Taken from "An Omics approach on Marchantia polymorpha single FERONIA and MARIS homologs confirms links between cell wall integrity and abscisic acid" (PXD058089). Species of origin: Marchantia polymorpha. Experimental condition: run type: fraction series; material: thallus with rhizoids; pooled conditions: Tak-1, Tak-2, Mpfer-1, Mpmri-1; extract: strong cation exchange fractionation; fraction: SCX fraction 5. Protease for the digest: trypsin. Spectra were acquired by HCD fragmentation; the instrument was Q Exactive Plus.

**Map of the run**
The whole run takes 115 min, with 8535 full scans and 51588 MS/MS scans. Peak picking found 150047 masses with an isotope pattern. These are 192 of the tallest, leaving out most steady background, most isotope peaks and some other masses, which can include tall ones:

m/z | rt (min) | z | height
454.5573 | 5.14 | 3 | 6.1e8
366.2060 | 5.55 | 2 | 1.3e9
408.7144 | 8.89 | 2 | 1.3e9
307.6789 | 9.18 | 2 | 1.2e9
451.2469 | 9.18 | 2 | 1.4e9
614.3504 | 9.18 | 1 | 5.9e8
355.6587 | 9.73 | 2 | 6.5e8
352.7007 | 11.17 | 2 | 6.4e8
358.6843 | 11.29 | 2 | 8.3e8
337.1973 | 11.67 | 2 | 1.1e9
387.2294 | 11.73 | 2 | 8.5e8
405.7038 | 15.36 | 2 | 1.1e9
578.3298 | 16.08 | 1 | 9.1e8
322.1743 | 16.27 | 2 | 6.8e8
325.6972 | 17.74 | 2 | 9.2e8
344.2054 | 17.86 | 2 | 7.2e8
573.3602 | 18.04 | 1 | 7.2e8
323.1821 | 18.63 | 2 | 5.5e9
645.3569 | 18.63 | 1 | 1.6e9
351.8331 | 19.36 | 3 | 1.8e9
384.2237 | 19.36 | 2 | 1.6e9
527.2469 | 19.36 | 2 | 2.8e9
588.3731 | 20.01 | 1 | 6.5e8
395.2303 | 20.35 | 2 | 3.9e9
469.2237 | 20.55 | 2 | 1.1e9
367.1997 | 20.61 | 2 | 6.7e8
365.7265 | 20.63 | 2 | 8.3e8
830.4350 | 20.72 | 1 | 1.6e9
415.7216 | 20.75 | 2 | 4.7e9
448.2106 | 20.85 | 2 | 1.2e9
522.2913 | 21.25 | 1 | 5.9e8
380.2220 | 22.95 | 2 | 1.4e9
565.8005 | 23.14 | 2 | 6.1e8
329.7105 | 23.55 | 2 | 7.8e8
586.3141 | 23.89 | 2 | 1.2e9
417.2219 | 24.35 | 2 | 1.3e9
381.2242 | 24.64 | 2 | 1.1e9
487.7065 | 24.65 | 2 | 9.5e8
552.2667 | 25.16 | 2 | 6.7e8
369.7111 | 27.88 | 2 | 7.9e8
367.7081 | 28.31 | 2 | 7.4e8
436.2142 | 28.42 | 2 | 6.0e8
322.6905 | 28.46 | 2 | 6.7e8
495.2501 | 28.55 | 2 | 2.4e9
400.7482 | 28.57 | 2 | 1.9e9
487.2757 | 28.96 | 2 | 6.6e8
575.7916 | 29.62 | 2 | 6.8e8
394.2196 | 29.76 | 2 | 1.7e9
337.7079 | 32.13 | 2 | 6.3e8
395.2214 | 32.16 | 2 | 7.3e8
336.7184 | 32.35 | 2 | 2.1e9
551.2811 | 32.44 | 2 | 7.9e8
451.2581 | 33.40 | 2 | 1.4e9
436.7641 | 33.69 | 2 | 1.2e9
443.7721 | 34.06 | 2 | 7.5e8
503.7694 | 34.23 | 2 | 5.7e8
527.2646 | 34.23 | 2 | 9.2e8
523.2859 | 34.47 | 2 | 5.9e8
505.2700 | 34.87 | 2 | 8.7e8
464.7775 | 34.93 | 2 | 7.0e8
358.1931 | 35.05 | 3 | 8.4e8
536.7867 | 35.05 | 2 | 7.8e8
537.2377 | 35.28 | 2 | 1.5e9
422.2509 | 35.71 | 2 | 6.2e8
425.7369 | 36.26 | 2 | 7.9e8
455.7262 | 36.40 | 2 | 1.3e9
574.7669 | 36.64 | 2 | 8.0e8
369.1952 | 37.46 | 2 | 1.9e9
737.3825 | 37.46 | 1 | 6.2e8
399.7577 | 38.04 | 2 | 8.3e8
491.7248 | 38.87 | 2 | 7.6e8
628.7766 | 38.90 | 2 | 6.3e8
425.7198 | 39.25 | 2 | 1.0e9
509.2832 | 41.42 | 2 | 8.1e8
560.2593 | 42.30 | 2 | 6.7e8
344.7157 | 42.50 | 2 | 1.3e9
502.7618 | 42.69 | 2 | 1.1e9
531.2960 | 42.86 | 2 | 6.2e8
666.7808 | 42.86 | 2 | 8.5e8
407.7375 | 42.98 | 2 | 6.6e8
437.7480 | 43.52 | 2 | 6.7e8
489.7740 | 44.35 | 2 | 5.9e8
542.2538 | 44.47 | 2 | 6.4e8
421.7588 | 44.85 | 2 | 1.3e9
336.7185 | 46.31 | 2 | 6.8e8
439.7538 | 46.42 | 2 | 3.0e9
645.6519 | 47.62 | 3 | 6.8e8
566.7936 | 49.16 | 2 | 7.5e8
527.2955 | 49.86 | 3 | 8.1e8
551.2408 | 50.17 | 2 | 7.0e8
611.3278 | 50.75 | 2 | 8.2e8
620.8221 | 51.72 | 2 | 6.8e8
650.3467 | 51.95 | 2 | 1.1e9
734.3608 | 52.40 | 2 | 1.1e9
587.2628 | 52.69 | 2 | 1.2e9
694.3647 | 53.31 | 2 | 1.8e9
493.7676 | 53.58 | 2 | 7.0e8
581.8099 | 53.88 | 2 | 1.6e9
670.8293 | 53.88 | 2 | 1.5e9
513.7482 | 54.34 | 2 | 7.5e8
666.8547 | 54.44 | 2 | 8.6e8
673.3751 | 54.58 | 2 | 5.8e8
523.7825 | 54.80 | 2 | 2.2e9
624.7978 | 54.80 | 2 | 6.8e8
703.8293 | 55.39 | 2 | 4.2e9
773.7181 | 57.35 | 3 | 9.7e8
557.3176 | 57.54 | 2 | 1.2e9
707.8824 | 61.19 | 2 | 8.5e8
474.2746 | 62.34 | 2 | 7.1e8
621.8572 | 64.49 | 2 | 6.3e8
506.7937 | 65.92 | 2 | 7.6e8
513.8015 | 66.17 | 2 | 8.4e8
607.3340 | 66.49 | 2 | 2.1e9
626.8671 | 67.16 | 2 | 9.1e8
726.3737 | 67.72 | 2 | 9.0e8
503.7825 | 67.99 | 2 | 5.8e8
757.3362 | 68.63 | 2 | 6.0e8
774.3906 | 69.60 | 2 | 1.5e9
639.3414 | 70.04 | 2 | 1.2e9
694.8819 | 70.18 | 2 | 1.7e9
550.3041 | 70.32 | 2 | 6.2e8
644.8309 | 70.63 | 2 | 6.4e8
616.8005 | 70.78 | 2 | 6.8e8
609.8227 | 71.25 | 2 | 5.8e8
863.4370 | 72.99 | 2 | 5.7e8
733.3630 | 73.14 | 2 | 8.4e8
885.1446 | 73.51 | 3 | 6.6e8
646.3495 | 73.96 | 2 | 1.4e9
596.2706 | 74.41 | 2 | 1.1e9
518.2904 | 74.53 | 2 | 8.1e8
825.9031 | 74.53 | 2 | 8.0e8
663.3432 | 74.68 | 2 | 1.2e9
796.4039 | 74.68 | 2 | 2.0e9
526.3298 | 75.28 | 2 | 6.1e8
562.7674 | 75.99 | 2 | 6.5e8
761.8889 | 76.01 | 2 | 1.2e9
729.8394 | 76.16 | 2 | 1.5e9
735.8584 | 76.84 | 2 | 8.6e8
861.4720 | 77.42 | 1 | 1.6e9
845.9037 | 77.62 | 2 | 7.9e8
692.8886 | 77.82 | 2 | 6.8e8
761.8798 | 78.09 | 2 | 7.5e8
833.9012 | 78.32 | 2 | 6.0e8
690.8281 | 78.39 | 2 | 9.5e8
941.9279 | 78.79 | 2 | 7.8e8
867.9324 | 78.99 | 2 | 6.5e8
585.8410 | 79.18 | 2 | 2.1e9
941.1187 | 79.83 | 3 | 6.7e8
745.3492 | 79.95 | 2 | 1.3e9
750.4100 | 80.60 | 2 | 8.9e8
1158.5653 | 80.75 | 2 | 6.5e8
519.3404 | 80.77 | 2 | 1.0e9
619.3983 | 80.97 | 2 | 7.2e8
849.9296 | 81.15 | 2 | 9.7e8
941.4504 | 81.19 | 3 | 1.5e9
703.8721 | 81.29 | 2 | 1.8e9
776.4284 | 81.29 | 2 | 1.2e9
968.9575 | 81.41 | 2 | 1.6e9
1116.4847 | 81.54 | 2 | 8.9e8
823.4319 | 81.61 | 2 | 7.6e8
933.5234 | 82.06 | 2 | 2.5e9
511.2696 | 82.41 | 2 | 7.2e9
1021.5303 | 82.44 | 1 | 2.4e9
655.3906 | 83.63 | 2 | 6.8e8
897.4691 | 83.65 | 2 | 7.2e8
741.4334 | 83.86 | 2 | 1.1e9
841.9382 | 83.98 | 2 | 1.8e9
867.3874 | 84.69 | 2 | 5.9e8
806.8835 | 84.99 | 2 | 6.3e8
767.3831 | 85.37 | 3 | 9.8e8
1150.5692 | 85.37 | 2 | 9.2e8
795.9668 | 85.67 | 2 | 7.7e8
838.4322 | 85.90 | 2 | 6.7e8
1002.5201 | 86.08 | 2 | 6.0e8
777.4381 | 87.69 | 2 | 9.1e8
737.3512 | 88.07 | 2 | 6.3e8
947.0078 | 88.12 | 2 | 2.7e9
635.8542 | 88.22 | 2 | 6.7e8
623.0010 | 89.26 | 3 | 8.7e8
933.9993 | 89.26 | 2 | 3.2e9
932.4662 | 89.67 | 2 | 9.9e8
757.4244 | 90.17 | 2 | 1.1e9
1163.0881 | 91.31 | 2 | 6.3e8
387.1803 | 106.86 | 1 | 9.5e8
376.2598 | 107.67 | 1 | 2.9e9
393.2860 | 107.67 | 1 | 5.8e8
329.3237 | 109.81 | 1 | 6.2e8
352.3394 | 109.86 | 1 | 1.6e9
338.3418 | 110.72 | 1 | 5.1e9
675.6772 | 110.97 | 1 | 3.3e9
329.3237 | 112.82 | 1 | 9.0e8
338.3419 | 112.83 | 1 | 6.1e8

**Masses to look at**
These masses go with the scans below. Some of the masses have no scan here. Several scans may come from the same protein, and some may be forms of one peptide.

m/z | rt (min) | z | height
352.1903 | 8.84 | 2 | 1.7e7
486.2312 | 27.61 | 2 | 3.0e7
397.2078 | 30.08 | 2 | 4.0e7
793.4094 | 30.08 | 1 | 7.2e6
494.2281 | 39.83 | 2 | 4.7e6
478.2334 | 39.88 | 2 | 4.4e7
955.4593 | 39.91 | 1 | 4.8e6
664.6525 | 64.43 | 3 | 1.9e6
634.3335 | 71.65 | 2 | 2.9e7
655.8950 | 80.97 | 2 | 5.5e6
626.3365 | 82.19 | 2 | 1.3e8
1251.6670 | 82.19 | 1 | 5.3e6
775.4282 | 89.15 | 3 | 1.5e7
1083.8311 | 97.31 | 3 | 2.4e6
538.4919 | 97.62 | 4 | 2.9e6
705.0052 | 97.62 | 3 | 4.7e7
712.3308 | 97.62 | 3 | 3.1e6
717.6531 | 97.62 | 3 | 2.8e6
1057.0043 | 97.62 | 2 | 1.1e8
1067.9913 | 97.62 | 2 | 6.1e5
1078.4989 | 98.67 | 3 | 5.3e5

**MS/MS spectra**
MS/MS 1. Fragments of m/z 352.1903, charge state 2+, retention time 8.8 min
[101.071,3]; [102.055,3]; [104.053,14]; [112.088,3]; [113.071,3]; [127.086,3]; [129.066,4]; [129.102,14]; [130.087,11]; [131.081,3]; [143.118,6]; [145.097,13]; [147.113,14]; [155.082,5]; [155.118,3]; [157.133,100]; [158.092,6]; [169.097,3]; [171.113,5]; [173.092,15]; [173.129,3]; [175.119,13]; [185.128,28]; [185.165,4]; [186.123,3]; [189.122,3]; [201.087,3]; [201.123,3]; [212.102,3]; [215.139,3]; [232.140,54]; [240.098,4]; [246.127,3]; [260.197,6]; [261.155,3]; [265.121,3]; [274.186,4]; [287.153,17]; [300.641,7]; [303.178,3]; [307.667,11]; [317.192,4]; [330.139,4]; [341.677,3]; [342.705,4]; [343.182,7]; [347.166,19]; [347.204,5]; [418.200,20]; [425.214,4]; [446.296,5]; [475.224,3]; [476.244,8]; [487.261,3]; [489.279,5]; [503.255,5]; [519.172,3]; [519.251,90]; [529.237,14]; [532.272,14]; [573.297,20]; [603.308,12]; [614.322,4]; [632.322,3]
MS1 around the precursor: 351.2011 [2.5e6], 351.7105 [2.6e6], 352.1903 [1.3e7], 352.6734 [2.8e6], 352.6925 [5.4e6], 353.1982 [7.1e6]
Assignments:
112.088  Imm-R-NH3
145.097  int. TA-CO
155.082  int. TA-H2O
157.133  a2+
158.092  y1-NH3+
173.092  int. TA
175.119  y1+
185.128  b2+
215.139  int. LT
232.140  y2+
307.667  y6-H2O++
330.139  y3-NH3+
343.182  p-H2O++
347.166  y3+
418.200  y4+
519.251  y5+
614.322  y6-H2O+
Proposed sequence: ALTADGR
Confidence in the match: 80%
Protein: Phenylalanine ammonia-lyase (Mp_1g10150, A0AAF6ANI9), if the peptide is right

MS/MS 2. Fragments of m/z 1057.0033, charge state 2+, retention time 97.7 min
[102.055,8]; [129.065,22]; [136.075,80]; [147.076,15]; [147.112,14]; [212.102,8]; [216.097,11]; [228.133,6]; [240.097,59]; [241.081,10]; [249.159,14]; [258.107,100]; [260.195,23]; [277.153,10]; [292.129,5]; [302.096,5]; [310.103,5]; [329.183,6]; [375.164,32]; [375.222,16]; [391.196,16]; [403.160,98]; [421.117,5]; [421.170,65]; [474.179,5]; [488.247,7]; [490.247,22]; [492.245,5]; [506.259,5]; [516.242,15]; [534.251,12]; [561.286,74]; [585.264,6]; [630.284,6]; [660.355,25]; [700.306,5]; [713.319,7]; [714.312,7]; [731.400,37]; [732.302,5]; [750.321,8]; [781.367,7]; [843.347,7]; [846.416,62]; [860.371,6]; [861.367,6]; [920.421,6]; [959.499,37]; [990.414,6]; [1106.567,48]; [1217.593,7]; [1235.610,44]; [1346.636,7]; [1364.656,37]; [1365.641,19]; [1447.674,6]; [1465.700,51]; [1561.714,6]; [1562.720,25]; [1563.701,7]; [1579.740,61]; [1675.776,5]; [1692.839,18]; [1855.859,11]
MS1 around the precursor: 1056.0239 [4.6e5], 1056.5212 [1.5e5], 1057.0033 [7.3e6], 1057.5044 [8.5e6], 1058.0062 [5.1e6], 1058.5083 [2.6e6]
Assignments:
102.055  a1+
136.075  Imm-Y
147.112  y1+
216.097  int. NT
228.133  int. LN
240.097  b2-H2O+
241.081  b2-NH3+
249.159  int. YL-CO
258.107  b2+
260.195  y2+
277.153  int. YL
292.129  int. QY
302.096  int. ADD
329.183  int. LNT
375.222  y3+
391.196  int. YLN
403.160  b3-H2O+
421.170  b3+
474.179  int. NTEE
490.247  y4+
492.245  int. YLNT
506.259  a4+
516.242  b4-H2O+
534.251  b4+
561.286  y5+
630.284  b5-H2O+
660.355  y6+
781.367  y14-H2O++
846.416  y8+
860.371  b7-H2O+
861.367  b7-H2O+ isotope
959.499  y9+
1106.567  y10+
1217.593  y11-H2O+
1235.610  y11+
1346.636  y12-H2O+
1364.656  y12+
1465.700  y13+
1562.720  y14-NH3+
1579.740  y14+
1692.839  y15+
Proposed sequence: EQYLNTEEFIDAVADDLK
Confidence in the match: 99%
Protein: isocitrate dehydrogenase (NADP(+)) (Mp_4g09210, A0AAF6B807)

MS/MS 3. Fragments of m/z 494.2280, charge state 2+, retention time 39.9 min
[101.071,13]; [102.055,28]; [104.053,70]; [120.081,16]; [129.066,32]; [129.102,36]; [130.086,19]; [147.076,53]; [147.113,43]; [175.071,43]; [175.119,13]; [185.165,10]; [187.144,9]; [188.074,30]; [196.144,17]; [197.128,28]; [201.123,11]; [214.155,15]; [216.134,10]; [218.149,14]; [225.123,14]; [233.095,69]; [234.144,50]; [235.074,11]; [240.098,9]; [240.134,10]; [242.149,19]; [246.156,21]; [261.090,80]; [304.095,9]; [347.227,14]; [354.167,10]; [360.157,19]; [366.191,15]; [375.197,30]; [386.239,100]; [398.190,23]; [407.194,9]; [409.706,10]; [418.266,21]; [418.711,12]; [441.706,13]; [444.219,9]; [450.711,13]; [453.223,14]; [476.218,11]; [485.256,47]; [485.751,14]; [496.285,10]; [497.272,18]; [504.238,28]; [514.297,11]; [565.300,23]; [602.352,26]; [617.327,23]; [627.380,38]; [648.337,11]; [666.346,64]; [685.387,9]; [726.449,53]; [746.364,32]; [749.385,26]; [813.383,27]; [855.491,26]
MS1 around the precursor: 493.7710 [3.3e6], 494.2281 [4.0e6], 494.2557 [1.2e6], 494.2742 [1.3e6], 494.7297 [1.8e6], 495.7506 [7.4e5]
Assignments:
104.053  Imm-M
129.102  y1-H2O+
130.086  y1-NH3+
147.076  a2+
147.113  y1+
175.071  b2+
201.123  y4-NH3++
216.134  y2-H2O+
234.144  y2+
304.095  b3-H2O+
347.227  y3+
375.197  y7-CH4SO++
398.190  y7-H2O++
407.194  y7++
418.266  y4+
418.711  y8-CH4SO++
441.706  y8-H2O++
450.711  y8++
565.300  y5+
602.352  y6-CH4SO+
648.337  y6-H2O+
666.346  y6+
749.385  y7-CH4SO+
813.383  y7+
Proposed sequence: SSM(+15.99)TM(+15.99)ALSK
Confidence in the match: 99%
Protein: isocitrate dehydrogenase (NADP(+)) (Mp_4g09210, A0AAF6B807)
Probable second peptide in the scan: MEVLQPAAK [z=2] - y2+ 218.149, b2+ 261.090, b3+ 360.157, y4+ 386.239, y5+ 514.297, y6+ 627.380, y7+ 726.449, y8+ 855.491

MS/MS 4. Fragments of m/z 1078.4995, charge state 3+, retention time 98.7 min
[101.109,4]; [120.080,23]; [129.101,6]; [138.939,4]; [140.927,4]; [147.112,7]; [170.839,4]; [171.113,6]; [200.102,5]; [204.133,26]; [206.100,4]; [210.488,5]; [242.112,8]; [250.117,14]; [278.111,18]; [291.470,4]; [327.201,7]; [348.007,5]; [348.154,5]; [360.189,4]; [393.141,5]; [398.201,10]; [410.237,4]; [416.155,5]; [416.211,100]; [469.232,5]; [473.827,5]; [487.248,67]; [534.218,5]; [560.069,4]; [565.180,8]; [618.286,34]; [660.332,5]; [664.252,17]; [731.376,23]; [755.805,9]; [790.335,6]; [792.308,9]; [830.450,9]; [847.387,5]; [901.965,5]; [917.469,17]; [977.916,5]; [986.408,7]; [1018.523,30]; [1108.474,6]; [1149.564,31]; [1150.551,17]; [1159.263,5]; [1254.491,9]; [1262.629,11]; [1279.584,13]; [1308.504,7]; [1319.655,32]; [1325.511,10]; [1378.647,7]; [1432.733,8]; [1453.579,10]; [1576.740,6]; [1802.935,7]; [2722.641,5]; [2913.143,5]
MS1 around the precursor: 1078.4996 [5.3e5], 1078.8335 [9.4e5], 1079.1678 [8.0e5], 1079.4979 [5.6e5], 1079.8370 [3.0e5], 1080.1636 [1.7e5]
Assignments:
120.080  Imm-F
129.101  y1-H2O+
147.112  y1+
171.113  int. LG
200.102  int. AQ
204.133  y2+
250.117  a2+
278.111  b2+
393.141  b3+
398.201  y4-H2O+
416.211  y4+
469.232  y5-H2O+
487.248  y5+
565.180  b5+
618.286  y6+
660.332  y13++
664.252  b6+
731.376  y7+
792.308  b7+
830.450  y8+
917.469  y9+
1018.523  y10+
1149.564  y11+
1254.491  b11+
1262.629  y12+
1308.504  b12-NH3+
1319.655  y13+
1325.511  b12+
1432.733  y14+
1453.579  b13+
Proposed sequence: NYDGDVQSDM(+15.99)LAQGFGSLGLMTSVLMAPDGK
Confidence in the match: 99%
Protein: isocitrate dehydrogenase (NADP(+)) (Mp_4g09210, A0AAF6B807)

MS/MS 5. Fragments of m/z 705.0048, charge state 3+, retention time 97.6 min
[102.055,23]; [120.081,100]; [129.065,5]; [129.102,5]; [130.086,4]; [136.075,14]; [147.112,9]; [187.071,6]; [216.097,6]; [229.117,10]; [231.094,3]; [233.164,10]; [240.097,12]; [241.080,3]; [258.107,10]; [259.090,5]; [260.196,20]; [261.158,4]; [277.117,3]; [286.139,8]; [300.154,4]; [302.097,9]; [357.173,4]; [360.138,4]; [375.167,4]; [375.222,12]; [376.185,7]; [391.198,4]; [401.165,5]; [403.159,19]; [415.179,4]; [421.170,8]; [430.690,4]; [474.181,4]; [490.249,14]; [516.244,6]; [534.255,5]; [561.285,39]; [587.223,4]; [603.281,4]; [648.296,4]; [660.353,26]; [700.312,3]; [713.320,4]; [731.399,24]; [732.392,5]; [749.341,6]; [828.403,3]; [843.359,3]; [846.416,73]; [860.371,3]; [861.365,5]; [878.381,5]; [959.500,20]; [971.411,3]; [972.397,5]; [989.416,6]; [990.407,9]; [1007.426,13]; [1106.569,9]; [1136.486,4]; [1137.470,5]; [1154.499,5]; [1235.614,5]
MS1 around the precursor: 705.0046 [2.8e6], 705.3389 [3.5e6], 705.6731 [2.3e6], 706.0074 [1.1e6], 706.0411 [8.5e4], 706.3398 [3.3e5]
Same neutral mass as scan 2, in a different charge state and at about the same time. Shared peaks include scan 2's y3+, y4+, y5+, y6+, y8+, y9+, y10+ and y11+.
Assignments:
102.055  a1+
120.081  Imm-F
129.102  y1-H2O+
130.086  y1-NH3+
136.075  Imm-Y
147.112  y1+
187.071  int. DA
216.097  int. NT
229.117  int. ID
233.164  int. FI-CO
240.097  b2-H2O+
241.080  b2-NH3+
258.107  b2+
259.090  int. EE
260.196  y2+
261.158  int. FI
277.117  int. EF
286.139  int. DAV
300.154  int. IDA
302.097  int. ADD
357.173  int. DAVA
360.138  int. TEE
375.222  y3+
376.185  int. FID
391.198  int. YLN
401.165  int. VADD
403.159  b3-H2O+
415.179  int. ADDL
421.170  b3+
474.181  int. NTEE
490.249  y4+
516.244  b4-H2O+
534.255  b4+
561.285  y5+
648.296  b5+
660.353  y6+
749.341  b6+
828.403  y8-H2O+
846.416  y8+
860.371  b7-H2O+
861.365  b7-NH3+
878.381  b7+
959.500  y9+
989.416  b8-H2O+
990.407  b8-NH3+
1007.426  b8+
1106.569  y10+
1136.486  b9-H2O+
1137.470  b9-NH3+
1154.499  b9+
1235.614  y11+
Proposed sequence: EQYLNTEEFIDAVADDLK
Confidence in the match: 99%
Protein: isocitrate dehydrogenase (NADP(+)) (Mp_4g09210, A0AAF6B807)

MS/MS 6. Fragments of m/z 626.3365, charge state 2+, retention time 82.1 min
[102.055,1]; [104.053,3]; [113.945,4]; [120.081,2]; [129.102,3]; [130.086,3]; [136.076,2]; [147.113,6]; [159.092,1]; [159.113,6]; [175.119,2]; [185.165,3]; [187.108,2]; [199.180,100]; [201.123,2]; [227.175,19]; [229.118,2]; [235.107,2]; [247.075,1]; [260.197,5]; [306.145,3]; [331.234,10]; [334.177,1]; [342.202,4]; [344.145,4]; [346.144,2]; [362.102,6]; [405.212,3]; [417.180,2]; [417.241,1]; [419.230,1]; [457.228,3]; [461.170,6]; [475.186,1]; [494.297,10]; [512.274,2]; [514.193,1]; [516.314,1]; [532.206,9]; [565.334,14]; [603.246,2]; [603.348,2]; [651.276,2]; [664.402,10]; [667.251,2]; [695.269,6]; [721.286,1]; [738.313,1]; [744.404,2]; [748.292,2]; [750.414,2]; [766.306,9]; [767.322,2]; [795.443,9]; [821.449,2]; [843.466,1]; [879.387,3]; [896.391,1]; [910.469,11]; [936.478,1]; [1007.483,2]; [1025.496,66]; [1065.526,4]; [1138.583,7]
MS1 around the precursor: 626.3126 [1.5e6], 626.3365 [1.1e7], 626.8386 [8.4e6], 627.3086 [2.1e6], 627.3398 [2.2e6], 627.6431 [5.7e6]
Assignments:
104.053  Imm-M
129.102  y1-H2O+
130.086  y1-NH3+
136.076  Imm-Y
147.113  y1+
199.180  a2+
201.123  int. ID-CO
227.175  b2+
229.118  int. ID
235.107  int. AY
247.075  int. DM
260.197  y2+
306.145  int. AYA
331.234  y3+
334.177  int. VAY
342.202  b3+
344.145  int. IDD
346.144  int. DMV
362.102  int. DDM
405.212  int. VAYA
417.180  int. DMVA
419.230  int. AYAI
457.228  b4+
461.170  int. DDMV
475.186  int. IDDM
494.297  y4+
565.334  y5+
664.402  y6+
795.443  y7+
910.469  y8+
1007.483  y9-H2O+
1025.496  y9+
1138.583  y10+
Proposed sequence: LIDDMVAYAIK
Confidence in the match: 99%
Protein: isocitrate dehydrogenase (NADP(+)) (Mp_4g09210, A0AAF6B807)

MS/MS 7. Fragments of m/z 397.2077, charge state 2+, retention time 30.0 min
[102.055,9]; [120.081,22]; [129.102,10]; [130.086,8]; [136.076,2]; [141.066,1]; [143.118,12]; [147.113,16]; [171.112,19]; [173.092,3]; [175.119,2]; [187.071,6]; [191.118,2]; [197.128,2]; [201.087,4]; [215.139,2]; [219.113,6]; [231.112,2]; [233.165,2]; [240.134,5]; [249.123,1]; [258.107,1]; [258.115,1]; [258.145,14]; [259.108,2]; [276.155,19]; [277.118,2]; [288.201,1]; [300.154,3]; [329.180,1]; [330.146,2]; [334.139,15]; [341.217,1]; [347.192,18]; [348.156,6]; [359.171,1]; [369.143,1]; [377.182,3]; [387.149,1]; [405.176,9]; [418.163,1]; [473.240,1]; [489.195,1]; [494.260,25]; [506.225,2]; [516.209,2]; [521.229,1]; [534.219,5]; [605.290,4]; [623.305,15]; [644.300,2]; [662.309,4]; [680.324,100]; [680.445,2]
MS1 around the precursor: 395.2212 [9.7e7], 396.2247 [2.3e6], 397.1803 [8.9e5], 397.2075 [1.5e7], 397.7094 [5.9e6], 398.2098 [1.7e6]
Assignments:
102.055  Imm-E
120.081  Imm-F
129.102  y1-H2O+
130.086  y1-NH3+
143.118  a2+
147.113  y1+
171.112  b2+
173.092  int. AE-CO
187.071  int. GE
191.118  int. FA-CO
201.087  int. AE
219.113  int. FA
249.123  int. EF-CO
258.145  y2-H2O+
259.108  int. EF-H2O
276.155  y2+
277.118  int. EF
300.154  b3+
329.180  y3-H2O+
330.146  int. EFA-H2O
334.139  int. GEF
347.192  y3+
348.156  int. EFA
405.176  int. GEFA
494.260  y4+
605.290  y5-H2O+
623.305  y5+
662.309  y6-H2O+
680.324  y6+
Proposed sequence: LGEFAEK
Confidence in the match: 99%
Protein: isocitrate dehydrogenase (NADP(+)) (Mp_4g09210, A0AAF6B807)

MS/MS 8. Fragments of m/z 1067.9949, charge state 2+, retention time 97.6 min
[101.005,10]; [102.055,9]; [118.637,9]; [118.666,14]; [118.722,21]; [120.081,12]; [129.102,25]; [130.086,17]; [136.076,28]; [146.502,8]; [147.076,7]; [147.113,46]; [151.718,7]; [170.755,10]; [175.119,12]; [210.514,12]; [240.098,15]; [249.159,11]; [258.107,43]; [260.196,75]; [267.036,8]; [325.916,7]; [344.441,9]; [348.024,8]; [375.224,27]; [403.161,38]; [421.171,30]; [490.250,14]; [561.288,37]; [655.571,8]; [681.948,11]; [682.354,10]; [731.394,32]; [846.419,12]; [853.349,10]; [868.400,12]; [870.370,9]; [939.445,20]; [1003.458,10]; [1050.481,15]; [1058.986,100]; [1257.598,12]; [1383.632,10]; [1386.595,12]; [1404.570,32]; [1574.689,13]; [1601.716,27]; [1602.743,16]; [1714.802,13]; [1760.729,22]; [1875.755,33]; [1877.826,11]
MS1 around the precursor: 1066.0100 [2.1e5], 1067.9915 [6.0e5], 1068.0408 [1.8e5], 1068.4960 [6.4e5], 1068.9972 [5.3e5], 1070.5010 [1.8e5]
Relative to scan 5, the neutral mass is about 21.98 Da heavier. Recurring here: scan 5's b2+, b3+, y1+, y2+, y3+, y4+ and y5+. Moved by the same mass: that scan's y8+ to 868.400, y11+ to 1257.598.
Assignments:
102.055  a1+
120.081  Imm-F
129.102  y1-H2O+
130.086  y1-NH3+
136.076  Imm-Y
147.113  y1+
240.098  b2-H2O+
258.107  b2+
260.196  y2+
375.224  y3+
403.161  b3-H2O+
421.171  b3+
490.250  y4+
561.288  y5+
731.394  y7+
868.400  y8+
939.445  y16++
1003.458  y17++
1058.986  p-H2O++
1257.598  y11+
1386.595  b11-H2O+
1404.570  b11+
1574.689  b13+
1601.716  y14+
1714.802  y15+
1760.729  b15+
1875.755  b16+
Proposed sequence: EQYLNTEEFIDAVADDLK and a sodium ion in place of a proton (+21.982 Da), position not fixed by the fragments
Confidence in the match: 90%
Protein: isocitrate dehydrogenase (NADP(+)) (Mp_4g09210, A0AAF6B807)

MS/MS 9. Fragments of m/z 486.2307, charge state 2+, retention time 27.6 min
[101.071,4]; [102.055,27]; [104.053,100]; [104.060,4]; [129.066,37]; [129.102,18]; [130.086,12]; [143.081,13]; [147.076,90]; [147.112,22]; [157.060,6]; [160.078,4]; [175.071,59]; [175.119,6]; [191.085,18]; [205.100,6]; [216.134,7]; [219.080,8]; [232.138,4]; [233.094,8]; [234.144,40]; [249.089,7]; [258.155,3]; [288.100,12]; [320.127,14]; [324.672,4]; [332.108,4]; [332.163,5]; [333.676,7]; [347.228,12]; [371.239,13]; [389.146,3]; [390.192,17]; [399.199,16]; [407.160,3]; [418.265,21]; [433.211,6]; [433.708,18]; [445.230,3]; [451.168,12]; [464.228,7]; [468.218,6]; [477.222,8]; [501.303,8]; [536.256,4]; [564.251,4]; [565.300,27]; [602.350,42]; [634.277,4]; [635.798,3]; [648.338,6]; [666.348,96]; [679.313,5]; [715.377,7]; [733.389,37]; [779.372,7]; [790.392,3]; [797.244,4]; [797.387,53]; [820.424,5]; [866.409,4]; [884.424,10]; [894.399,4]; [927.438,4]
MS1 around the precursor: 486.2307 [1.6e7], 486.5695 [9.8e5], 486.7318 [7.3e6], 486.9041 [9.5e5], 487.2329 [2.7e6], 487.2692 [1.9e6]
Compared with scan 3, the neutral mass is about 15.99 Da lighter. Shared peaks include that scan's b2+, y1+, y2+, y3+, y4+, y5+ and y6+. Shifted by that mass, divided by the ion's charge: scan 3's y7+ to 797.387, y7++ to 399.199.
Assignments:
104.053  Imm-M
129.102  y1-H2O+
130.086  y1-NH3+
147.076  a2+
147.112  y1+
157.060  b2-H2O+
175.071  b2+
191.085  int. SM-CO
205.100  int. MT-CO
216.134  y2-H2O+
219.080  int. SM
233.094  int. MT
234.144  y2+
249.089  int. TM(+15.99)
288.100  b3-H2O+
320.127  int. SMT
324.672  y6-H2O++
332.163  int. M(+15.99)AL
333.676  y6++
347.228  y3+
389.146  b4-H2O+
390.192  y7-H2O++
399.199  y7++
407.160  b4+
418.265  y4+
433.211  int. TM(+15.99)AL
433.708  y8-H2O++
451.168  int. MTM(+15.99)A
477.222  p-H2O++
501.303  y5-CH4SO+
565.300  y5+
602.350  y6-CH4SO+
648.338  y6-H2O+
666.348  y6+
733.389  y7-CH4SO+
779.372  y7-H2O+
797.387  y7+
820.424  y8-CH4SO+
866.409  y8-H2O+
884.424  y8+
Proposed sequence: SSMTM(+15.99)ALSK
Confidence in the match: 99%
Protein: isocitrate dehydrogenase (NADP(+)) (Mp_4g09210, A0AAF6B807)

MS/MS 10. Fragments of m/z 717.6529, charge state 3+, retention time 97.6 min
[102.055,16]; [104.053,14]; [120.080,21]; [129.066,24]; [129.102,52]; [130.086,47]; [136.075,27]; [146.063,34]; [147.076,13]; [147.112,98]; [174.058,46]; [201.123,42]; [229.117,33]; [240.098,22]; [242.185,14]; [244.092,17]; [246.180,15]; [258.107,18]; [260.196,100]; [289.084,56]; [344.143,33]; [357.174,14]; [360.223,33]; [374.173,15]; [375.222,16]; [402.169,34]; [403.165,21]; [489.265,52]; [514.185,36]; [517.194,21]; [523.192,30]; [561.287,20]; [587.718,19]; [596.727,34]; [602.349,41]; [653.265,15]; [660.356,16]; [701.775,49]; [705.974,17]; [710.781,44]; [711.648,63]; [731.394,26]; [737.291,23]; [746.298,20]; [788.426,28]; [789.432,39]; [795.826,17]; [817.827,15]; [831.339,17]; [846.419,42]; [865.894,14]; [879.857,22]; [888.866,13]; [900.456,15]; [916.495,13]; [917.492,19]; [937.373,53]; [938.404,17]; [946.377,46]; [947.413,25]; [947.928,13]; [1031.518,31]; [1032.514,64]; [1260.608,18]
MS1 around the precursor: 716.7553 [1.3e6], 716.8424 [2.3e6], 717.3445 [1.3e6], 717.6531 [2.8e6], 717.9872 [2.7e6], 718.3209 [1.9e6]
Against scan 5, this peptide measures about 37.94 Da heavier. Shared peaks include scan 5's b2+, y1+, y2+, y3+, y5+, y6+ and y8+.
Assignments:
102.055  a1+
120.080  Imm-F
129.102  y1-H2O+
130.086  y1-NH3+
136.075  Imm-Y
147.112  y1+
240.098  b2-H2O+
242.185  y2-H2O+
258.107  b2+
260.196  y2+
344.143  int. DDL
357.174  int. DAVA
375.222  y3+
403.165  b3-H2O+
561.287  y5+
660.356  y6+
711.648  p-H2O+++
731.394  y7+
846.419  y8+
865.894  y15++
947.413  y16++
Proposed sequence: EQYLNTEEFIDAVADDLK plus a calcium ion in place of two protons (+37.947 Da), site not determined
Confidence in the match: 90%
Protein: isocitrate dehydrogenase (NADP(+)) (Mp_4g09210, A0AAF6B807)

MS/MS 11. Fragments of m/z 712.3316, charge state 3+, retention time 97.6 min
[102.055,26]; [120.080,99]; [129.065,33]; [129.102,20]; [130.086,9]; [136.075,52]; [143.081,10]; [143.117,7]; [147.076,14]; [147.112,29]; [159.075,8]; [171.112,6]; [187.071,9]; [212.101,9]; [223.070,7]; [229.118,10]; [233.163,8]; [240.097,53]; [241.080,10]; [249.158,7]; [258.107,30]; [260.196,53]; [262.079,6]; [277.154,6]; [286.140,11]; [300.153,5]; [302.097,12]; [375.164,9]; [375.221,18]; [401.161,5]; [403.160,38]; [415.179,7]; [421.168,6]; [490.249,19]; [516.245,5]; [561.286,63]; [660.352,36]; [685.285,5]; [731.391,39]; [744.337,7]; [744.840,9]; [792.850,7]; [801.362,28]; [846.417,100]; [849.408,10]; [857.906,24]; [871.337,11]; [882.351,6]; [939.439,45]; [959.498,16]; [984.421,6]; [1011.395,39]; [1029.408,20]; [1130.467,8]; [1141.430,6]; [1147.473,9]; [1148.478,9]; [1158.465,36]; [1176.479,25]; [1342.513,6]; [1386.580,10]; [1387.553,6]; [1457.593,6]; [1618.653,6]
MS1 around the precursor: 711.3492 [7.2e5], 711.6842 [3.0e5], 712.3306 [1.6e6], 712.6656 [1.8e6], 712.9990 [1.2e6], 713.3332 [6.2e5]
Same neutral mass as scan 8, at another charge and at about the same time. A modification may sit on another residue here, which would move the fragments between the two sites. Shared peaks include that scan's b3+, y1+, y2+, y3+, y4+, y5+, y7+ and y16++.
Assignments:
102.055  a1+
120.080  Imm-F
129.102  y1-H2O+
130.086  y1-NH3+
136.075  Imm-Y
143.117  int. AV-CO
147.112  y1+
159.075  int. DA-CO
171.112  int. AV
187.071  int. DA
229.118  int. ID
240.097  b2-H2O+
241.080  b2-NH3+
249.158  int. YL-CO
258.107  b2+
260.196  y2+
277.154  int. YL
286.140  int. DAV
300.153  int. IDA
302.097  int. ADD
375.221  y3+
401.161  int. VADD
403.160  b3-H2O+
415.179  int. ADDL
421.168  b3+
490.249  y4+
516.245  b4-H2O+
561.286  y5+
660.352  y6+
731.391  y7+
744.337  y13++
744.840  y13++ isotope
792.850  y14-NH3++
801.362  y14++
846.417  y8+
857.906  y15++
882.351  b7-H2O+
939.439  y16++
959.498  y9+
1011.395  b8-H2O+
1029.408  b8+
1148.478  a9+
1158.465  b9-H2O+
1176.479  b9+
1386.580  b11-H2O+
1387.553  b11-NH3+
Proposed sequence: EQYLNTEEFIDAVADDLK with a sodium ion in place of a proton (+21.982 Da) (unlocalised)
Confidence in the match: 90%
Protein: isocitrate dehydrogenase (NADP(+)) (Mp_4g09210, A0AAF6B807)

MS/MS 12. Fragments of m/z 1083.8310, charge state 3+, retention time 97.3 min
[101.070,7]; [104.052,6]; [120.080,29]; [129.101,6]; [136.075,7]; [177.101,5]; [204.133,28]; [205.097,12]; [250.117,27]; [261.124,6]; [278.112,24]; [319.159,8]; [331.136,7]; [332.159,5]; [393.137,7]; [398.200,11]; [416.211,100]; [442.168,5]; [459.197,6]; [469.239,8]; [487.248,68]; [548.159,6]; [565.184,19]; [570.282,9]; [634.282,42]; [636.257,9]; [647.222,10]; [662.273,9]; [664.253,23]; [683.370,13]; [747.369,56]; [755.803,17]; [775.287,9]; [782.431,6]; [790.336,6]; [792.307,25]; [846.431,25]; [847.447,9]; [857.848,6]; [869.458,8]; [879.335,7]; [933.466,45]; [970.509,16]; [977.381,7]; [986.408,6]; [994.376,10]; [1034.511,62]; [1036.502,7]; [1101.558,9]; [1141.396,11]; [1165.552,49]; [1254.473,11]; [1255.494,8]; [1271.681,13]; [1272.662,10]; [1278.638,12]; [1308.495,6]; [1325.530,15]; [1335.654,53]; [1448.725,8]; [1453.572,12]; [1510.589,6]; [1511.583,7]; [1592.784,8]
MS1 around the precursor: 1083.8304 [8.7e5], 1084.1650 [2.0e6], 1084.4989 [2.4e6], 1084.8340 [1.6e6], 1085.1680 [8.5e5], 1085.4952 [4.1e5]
Compared with scan 4, this peptide measures about 15.99 Da heavier. Recurring here: scan 4's b6+, b7+, b11+, b12+, b13+, y2+, y4+ and y5+. Moved by the same mass: that scan's y6+ to 634.282, y7+ to 747.369, y8+ to 846.431, y9+ to 933.466, y10+ to 1034.511.
Assignments:
101.070  Imm-Q
104.052  Imm-M
120.080  Imm-F
129.101  y1-H2O+
136.075  Imm-Y
177.101  int. GF-CO
204.133  y2+
205.097  int. GF
250.117  a2+
261.124  int. M(+15.99)L
278.112  b2+
319.159  y3+
332.159  int. M(+15.99)LA
393.137  b3+
398.200  y4-H2O+
416.211  y4+
469.239  y5-H2O+
487.248  y5+
548.159  b5-NH3+
565.184  b5+
570.282  y6-CH4SO+
634.282  y6+
636.257  a6+
647.222  b6-NH3+
664.253  b6+
683.370  y7-CH4SO+
747.369  y7+
775.287  b7-NH3+
782.431  y8-CH4SO+
792.307  b7+
846.431  y8+
879.335  b8+
933.466  y9+
970.509  y10-CH4SO+
994.376  b9+
1034.511  y10+
1101.558  y11-CH4SO+
1141.396  b10+
1165.552  y11+
1254.473  b11+
1278.638  y12+
1308.495  b12-NH3+
1325.530  b12+
1335.654  y13+
1448.725  y14+
1453.572  b13+
1510.589  b14+
1511.583  b14+ isotope
1592.784  y16+
Proposed sequence: NYDGDVQSDM(+15.99)LAQGFGSLGLMTSVLM(+15.99)APDGK
Confidence in the match: 99%
Protein: isocitrate dehydrogenase (NADP(+)) (Mp_4g09210, A0AAF6B807)

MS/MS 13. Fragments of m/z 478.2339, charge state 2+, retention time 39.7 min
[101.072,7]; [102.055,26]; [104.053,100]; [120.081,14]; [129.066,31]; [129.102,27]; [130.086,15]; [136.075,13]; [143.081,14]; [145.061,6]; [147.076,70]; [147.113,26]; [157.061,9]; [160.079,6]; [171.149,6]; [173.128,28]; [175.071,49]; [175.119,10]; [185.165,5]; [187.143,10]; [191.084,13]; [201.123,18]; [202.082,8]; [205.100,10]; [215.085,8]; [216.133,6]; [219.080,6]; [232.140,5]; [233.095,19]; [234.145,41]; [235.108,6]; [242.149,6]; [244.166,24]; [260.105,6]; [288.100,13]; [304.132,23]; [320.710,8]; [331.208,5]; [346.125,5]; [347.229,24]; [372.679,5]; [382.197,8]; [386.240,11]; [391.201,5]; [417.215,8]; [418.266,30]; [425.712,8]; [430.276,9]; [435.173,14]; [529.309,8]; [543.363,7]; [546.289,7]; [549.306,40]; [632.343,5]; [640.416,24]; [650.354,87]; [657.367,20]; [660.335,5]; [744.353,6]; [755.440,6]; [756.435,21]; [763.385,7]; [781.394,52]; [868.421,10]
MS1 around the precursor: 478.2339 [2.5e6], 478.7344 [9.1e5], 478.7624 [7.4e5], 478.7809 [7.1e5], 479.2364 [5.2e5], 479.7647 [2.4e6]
Relative to scan 9, this peptide measures about 15.99 Da lighter. Recurring here: that scan's b2+, y1+, y2+, y3+ and y4+. Moved by the same mass, divided by the ion's charge: scan 9's y5+ to 549.306, y6+ to 650.354, y7+ to 781.394, y7++ to 391.201, y8+ to 868.421.
Assignments:
104.053  Imm-M
129.102  y1-H2O+
130.086  y1-NH3+
147.076  a2+
147.113  y1+
157.061  b2-H2O+
175.071  b2+
191.084  int. SM-CO
201.123  y4-NH3++
205.100  int. MT-CO
215.085  int. MT-H2O
216.133  y2-H2O+
219.080  int. SM
233.095  int. MT
234.145  y2+
288.100  b3-H2O+
304.132  int. TMA
347.229  y3+
382.197  y7-H2O++
391.201  y7++
417.215  int. TMAL
418.266  y4+
425.712  y8-H2O++
435.173  int. MTMA
549.306  y5+
632.343  y6-H2O+
650.354  y6+
763.385  y7-H2O+
781.394  y7+
868.421  y8+
Proposed sequence: SSMTMALSK
Confidence in the match: 99%
Protein: isocitrate dehydrogenase (NADP(+)) (Mp_4g09210, A0AAF6B807)

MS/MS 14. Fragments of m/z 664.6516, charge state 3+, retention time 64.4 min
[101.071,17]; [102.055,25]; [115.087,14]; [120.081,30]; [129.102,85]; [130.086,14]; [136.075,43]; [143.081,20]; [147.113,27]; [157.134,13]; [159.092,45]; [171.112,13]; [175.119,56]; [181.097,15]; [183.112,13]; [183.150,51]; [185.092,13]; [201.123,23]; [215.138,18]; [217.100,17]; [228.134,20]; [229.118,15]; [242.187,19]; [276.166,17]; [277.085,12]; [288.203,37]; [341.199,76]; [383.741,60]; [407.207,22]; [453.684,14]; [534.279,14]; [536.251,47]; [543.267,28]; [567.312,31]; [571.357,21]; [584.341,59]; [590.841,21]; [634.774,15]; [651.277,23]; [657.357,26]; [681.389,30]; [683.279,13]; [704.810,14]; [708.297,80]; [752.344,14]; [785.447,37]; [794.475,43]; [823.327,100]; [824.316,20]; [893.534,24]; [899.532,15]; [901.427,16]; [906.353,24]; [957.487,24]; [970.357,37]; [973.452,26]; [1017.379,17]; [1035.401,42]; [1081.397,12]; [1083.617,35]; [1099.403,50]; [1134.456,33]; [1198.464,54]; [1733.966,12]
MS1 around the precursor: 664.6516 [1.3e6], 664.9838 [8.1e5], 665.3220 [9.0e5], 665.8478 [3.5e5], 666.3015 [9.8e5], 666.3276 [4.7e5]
Assignments:
102.055  Imm-E
175.119  y1+
201.123  int. VE-CO
229.118  int. VE
242.187  b2+
276.166  y2+
277.085  int. EM(+15.99)
341.199  b6++
407.207  y3+
536.251  y4+
567.312  b5-NH3+
584.341  b5+
651.277  y5+
681.389  b6+
704.810  y12++
708.297  y6+
794.475  b7+
823.327  y7+
893.534  b8+
970.357  y8+
1035.401  y9-CH4SO+
1081.397  y9-H2O+
1099.403  y9+
1198.464  y10+
Proposed sequence: IKVENPIVEM(+15.99)DGDEMTR
Confidence in the match: 99%
Protein: isocitrate dehydrogenase (NADP(+)) (Mp_4g09210, A0AAF6B807)

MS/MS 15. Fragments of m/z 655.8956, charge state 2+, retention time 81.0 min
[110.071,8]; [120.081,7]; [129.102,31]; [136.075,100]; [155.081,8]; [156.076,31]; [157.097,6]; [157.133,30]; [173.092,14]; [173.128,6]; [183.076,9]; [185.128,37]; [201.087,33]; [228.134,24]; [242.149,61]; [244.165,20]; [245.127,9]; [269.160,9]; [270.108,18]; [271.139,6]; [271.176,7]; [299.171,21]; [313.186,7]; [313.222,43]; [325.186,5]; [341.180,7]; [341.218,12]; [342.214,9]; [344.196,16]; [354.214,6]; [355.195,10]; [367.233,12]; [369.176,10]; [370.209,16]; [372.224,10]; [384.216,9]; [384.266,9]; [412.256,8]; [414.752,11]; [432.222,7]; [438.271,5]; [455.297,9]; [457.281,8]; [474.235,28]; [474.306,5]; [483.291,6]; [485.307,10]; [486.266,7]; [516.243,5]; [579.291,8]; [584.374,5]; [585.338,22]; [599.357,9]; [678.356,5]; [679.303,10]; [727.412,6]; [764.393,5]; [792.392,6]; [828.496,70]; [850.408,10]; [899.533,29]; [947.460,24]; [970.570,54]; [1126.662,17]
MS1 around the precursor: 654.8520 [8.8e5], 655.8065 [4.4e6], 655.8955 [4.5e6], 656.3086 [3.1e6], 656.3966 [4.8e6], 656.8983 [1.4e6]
Assignments:
120.081  Imm-F
129.102  y1-H2O+
157.133  a2+
185.128  b2+
228.134  int. AGV
242.149  b3+
244.165  y2+
299.171  int. AGVA
313.222  a4+
341.218  b4+
344.196  int. PFV
354.214  y3-H2O+
355.195  y3-NH3+
372.224  y3+
412.256  b5+
414.752  y7++
438.271  int. VLQP
455.297  a6+
457.281  int. PFVL
483.291  b6+
485.307  y4+
584.374  y5+
585.338  int. PFVLQ
599.357  y12++
727.412  b8+
828.496  y7+
899.533  y8+
970.570  y9+
1126.662  y11+
Proposed sequence: LAGVAAPFVLQPK
Confidence in the match: 99%
Protein: Phenylalanine ammonia-lyase (Mp_1g10150, A0AAF6ANI9)

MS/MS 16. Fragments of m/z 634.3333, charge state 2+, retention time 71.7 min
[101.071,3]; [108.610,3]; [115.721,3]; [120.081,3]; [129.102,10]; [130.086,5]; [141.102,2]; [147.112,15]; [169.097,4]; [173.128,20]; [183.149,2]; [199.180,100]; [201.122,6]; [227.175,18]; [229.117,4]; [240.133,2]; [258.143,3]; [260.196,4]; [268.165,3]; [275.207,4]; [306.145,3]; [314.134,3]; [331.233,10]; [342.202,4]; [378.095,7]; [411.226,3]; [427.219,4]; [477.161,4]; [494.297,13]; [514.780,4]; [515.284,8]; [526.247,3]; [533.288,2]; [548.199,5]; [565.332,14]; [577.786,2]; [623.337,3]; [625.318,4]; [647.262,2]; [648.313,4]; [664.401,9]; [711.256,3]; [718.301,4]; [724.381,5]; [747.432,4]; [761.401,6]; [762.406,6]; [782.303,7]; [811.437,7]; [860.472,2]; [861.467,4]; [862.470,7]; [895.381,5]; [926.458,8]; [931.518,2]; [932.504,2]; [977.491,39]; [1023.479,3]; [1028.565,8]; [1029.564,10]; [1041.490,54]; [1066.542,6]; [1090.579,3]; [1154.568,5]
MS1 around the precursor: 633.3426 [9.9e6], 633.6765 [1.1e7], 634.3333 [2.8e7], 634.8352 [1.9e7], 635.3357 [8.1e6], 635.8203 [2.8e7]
Against scan 6, this peptide measures about 15.99 Da heavier. Recurring here: that scan's b2+, b3+, y1+, y2+, y3+, y4+, y5+ and y6+. Moved by the same mass: that scan's y7+ to 811.437, y8+ to 926.458, y9+ to 1041.490, y10+ to 1154.568.
Assignments:
129.102  y1-H2O+
130.086  y1-NH3+
147.112  y1+
199.180  a2+
227.175  b2+
229.117  int. ID
260.196  y2+
306.145  int. AYA
331.233  y3+
342.202  b3+
378.095  int. DDM(+15.99)
477.161  int. DDM(+15.99)V
494.297  y4+
565.332  y5+
577.786  y10++
664.401  y6+
811.437  y7+
862.470  y8-CH4SO+
926.458  y8+
977.491  y9-CH4SO+
1023.479  y9-H2O+
1041.490  y9+
1090.579  y10-CH4SO+
1154.568  y10+
Proposed sequence: LIDDM(+15.99)VAYAIK
Confidence in the match: 99%
Protein: isocitrate dehydrogenase (NADP(+)) (Mp_4g09210, A0AAF6B807)
Probable second peptide in the scan: SLGADVVVDYTK [z=2] - b2+ 201.122, b3+ 258.143, y3+ 411.226, y4+ 526.247, y5+ 625.318, y6+ 724.381, y10+ 1066.542

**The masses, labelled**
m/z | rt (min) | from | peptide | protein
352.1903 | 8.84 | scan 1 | ALTADGR (uncertain) | Phenylalanine ammonia-lyase (A0AAF6ANI9), if the peptide is right
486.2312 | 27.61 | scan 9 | SSMTM(+15.99)ALSK | isocitrate dehydrogenase (NADP(+)) (A0AAF6B807)
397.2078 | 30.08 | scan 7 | LGEFAEK | isocitrate dehydrogenase (NADP(+)) (A0AAF6B807)
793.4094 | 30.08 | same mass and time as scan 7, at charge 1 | LGEFAEK | isocitrate dehydrogenase (NADP(+)) (A0AAF6B807)
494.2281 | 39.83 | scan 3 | SSM(+15.99)TM(+15.99)ALSK | isocitrate dehydrogenase (NADP(+)) (A0AAF6B807)
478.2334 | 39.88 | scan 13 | SSMTMALSK | isocitrate dehydrogenase (NADP(+)) (A0AAF6B807)
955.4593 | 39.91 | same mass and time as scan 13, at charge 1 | SSMTMALSK | isocitrate dehydrogenase (NADP(+)) (A0AAF6B807)
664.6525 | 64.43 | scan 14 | IKVENPIVEM(+15.99)DGDEMTR | isocitrate dehydrogenase (NADP(+)) (A0AAF6B807)
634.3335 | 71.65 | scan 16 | LIDDM(+15.99)VAYAIK | isocitrate dehydrogenase (NADP(+)) (A0AAF6B807)
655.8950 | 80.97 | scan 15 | LAGVAAPFVLQPK | Phenylalanine ammonia-lyase (A0AAF6ANI9)
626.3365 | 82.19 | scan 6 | LIDDMVAYAIK | isocitrate dehydrogenase (NADP(+)) (A0AAF6B807)
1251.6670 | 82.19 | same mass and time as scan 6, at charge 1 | LIDDMVAYAIK | isocitrate dehydrogenase (NADP(+)) (A0AAF6B807)
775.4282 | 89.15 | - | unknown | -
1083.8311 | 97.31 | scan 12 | NYDGDVQSDM(+15.99)LAQGFGSLGLMTSVLM(+15.99)APDGK | isocitrate dehydrogenase (NADP(+)) (A0AAF6B807)
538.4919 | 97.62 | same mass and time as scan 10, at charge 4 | EQYLNTEEFIDAVADDLK with a calcium ion in place of two protons (+37.947 Da); the site is not settled | isocitrate dehydrogenase (NADP(+)) (A0AAF6B807)
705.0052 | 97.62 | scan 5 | EQYLNTEEFIDAVADDLK | isocitrate dehydrogenase (NADP(+)) (A0AAF6B807)
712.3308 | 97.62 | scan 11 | EQYLNTEEFIDAVADDLK plus a sodium ion in place of a proton (+21.982 Da), site not determined | isocitrate dehydrogenase (NADP(+)) (A0AAF6B807)
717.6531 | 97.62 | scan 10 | EQYLNTEEFIDAVADDLK with a calcium ion in place of two protons (+37.947 Da); the site is not settled | isocitrate dehydrogenase (NADP(+)) (A0AAF6B807)
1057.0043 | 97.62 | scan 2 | EQYLNTEEFIDAVADDLK | isocitrate dehydrogenase (NADP(+)) (A0AAF6B807)
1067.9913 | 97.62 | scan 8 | EQYLNTEEFIDAVADDLK, carrying a sodium ion in place of a proton (+21.982 Da) at an undetermined site | isocitrate dehydrogenase (NADP(+)) (A0AAF6B807)
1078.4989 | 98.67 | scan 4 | NYDGDVQSDM(+15.99)LAQGFGSLGLMTSVLMAPDGK | isocitrate dehydrogenase (NADP(+)) (A0AAF6B807)

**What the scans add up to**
- Scans 2, 3, 4, 5, 6, 7, 8, 9, 10, 11, 12, 13, 14 and 16: 6 peptides of isocitrate dehydrogenase (NADP(+)) (Mp_4g09210, A0AAF6B807). These scans cover residues 113-129, 304-312, 359-369, 380-410, 461-467 and 497-514 of its 519 residues.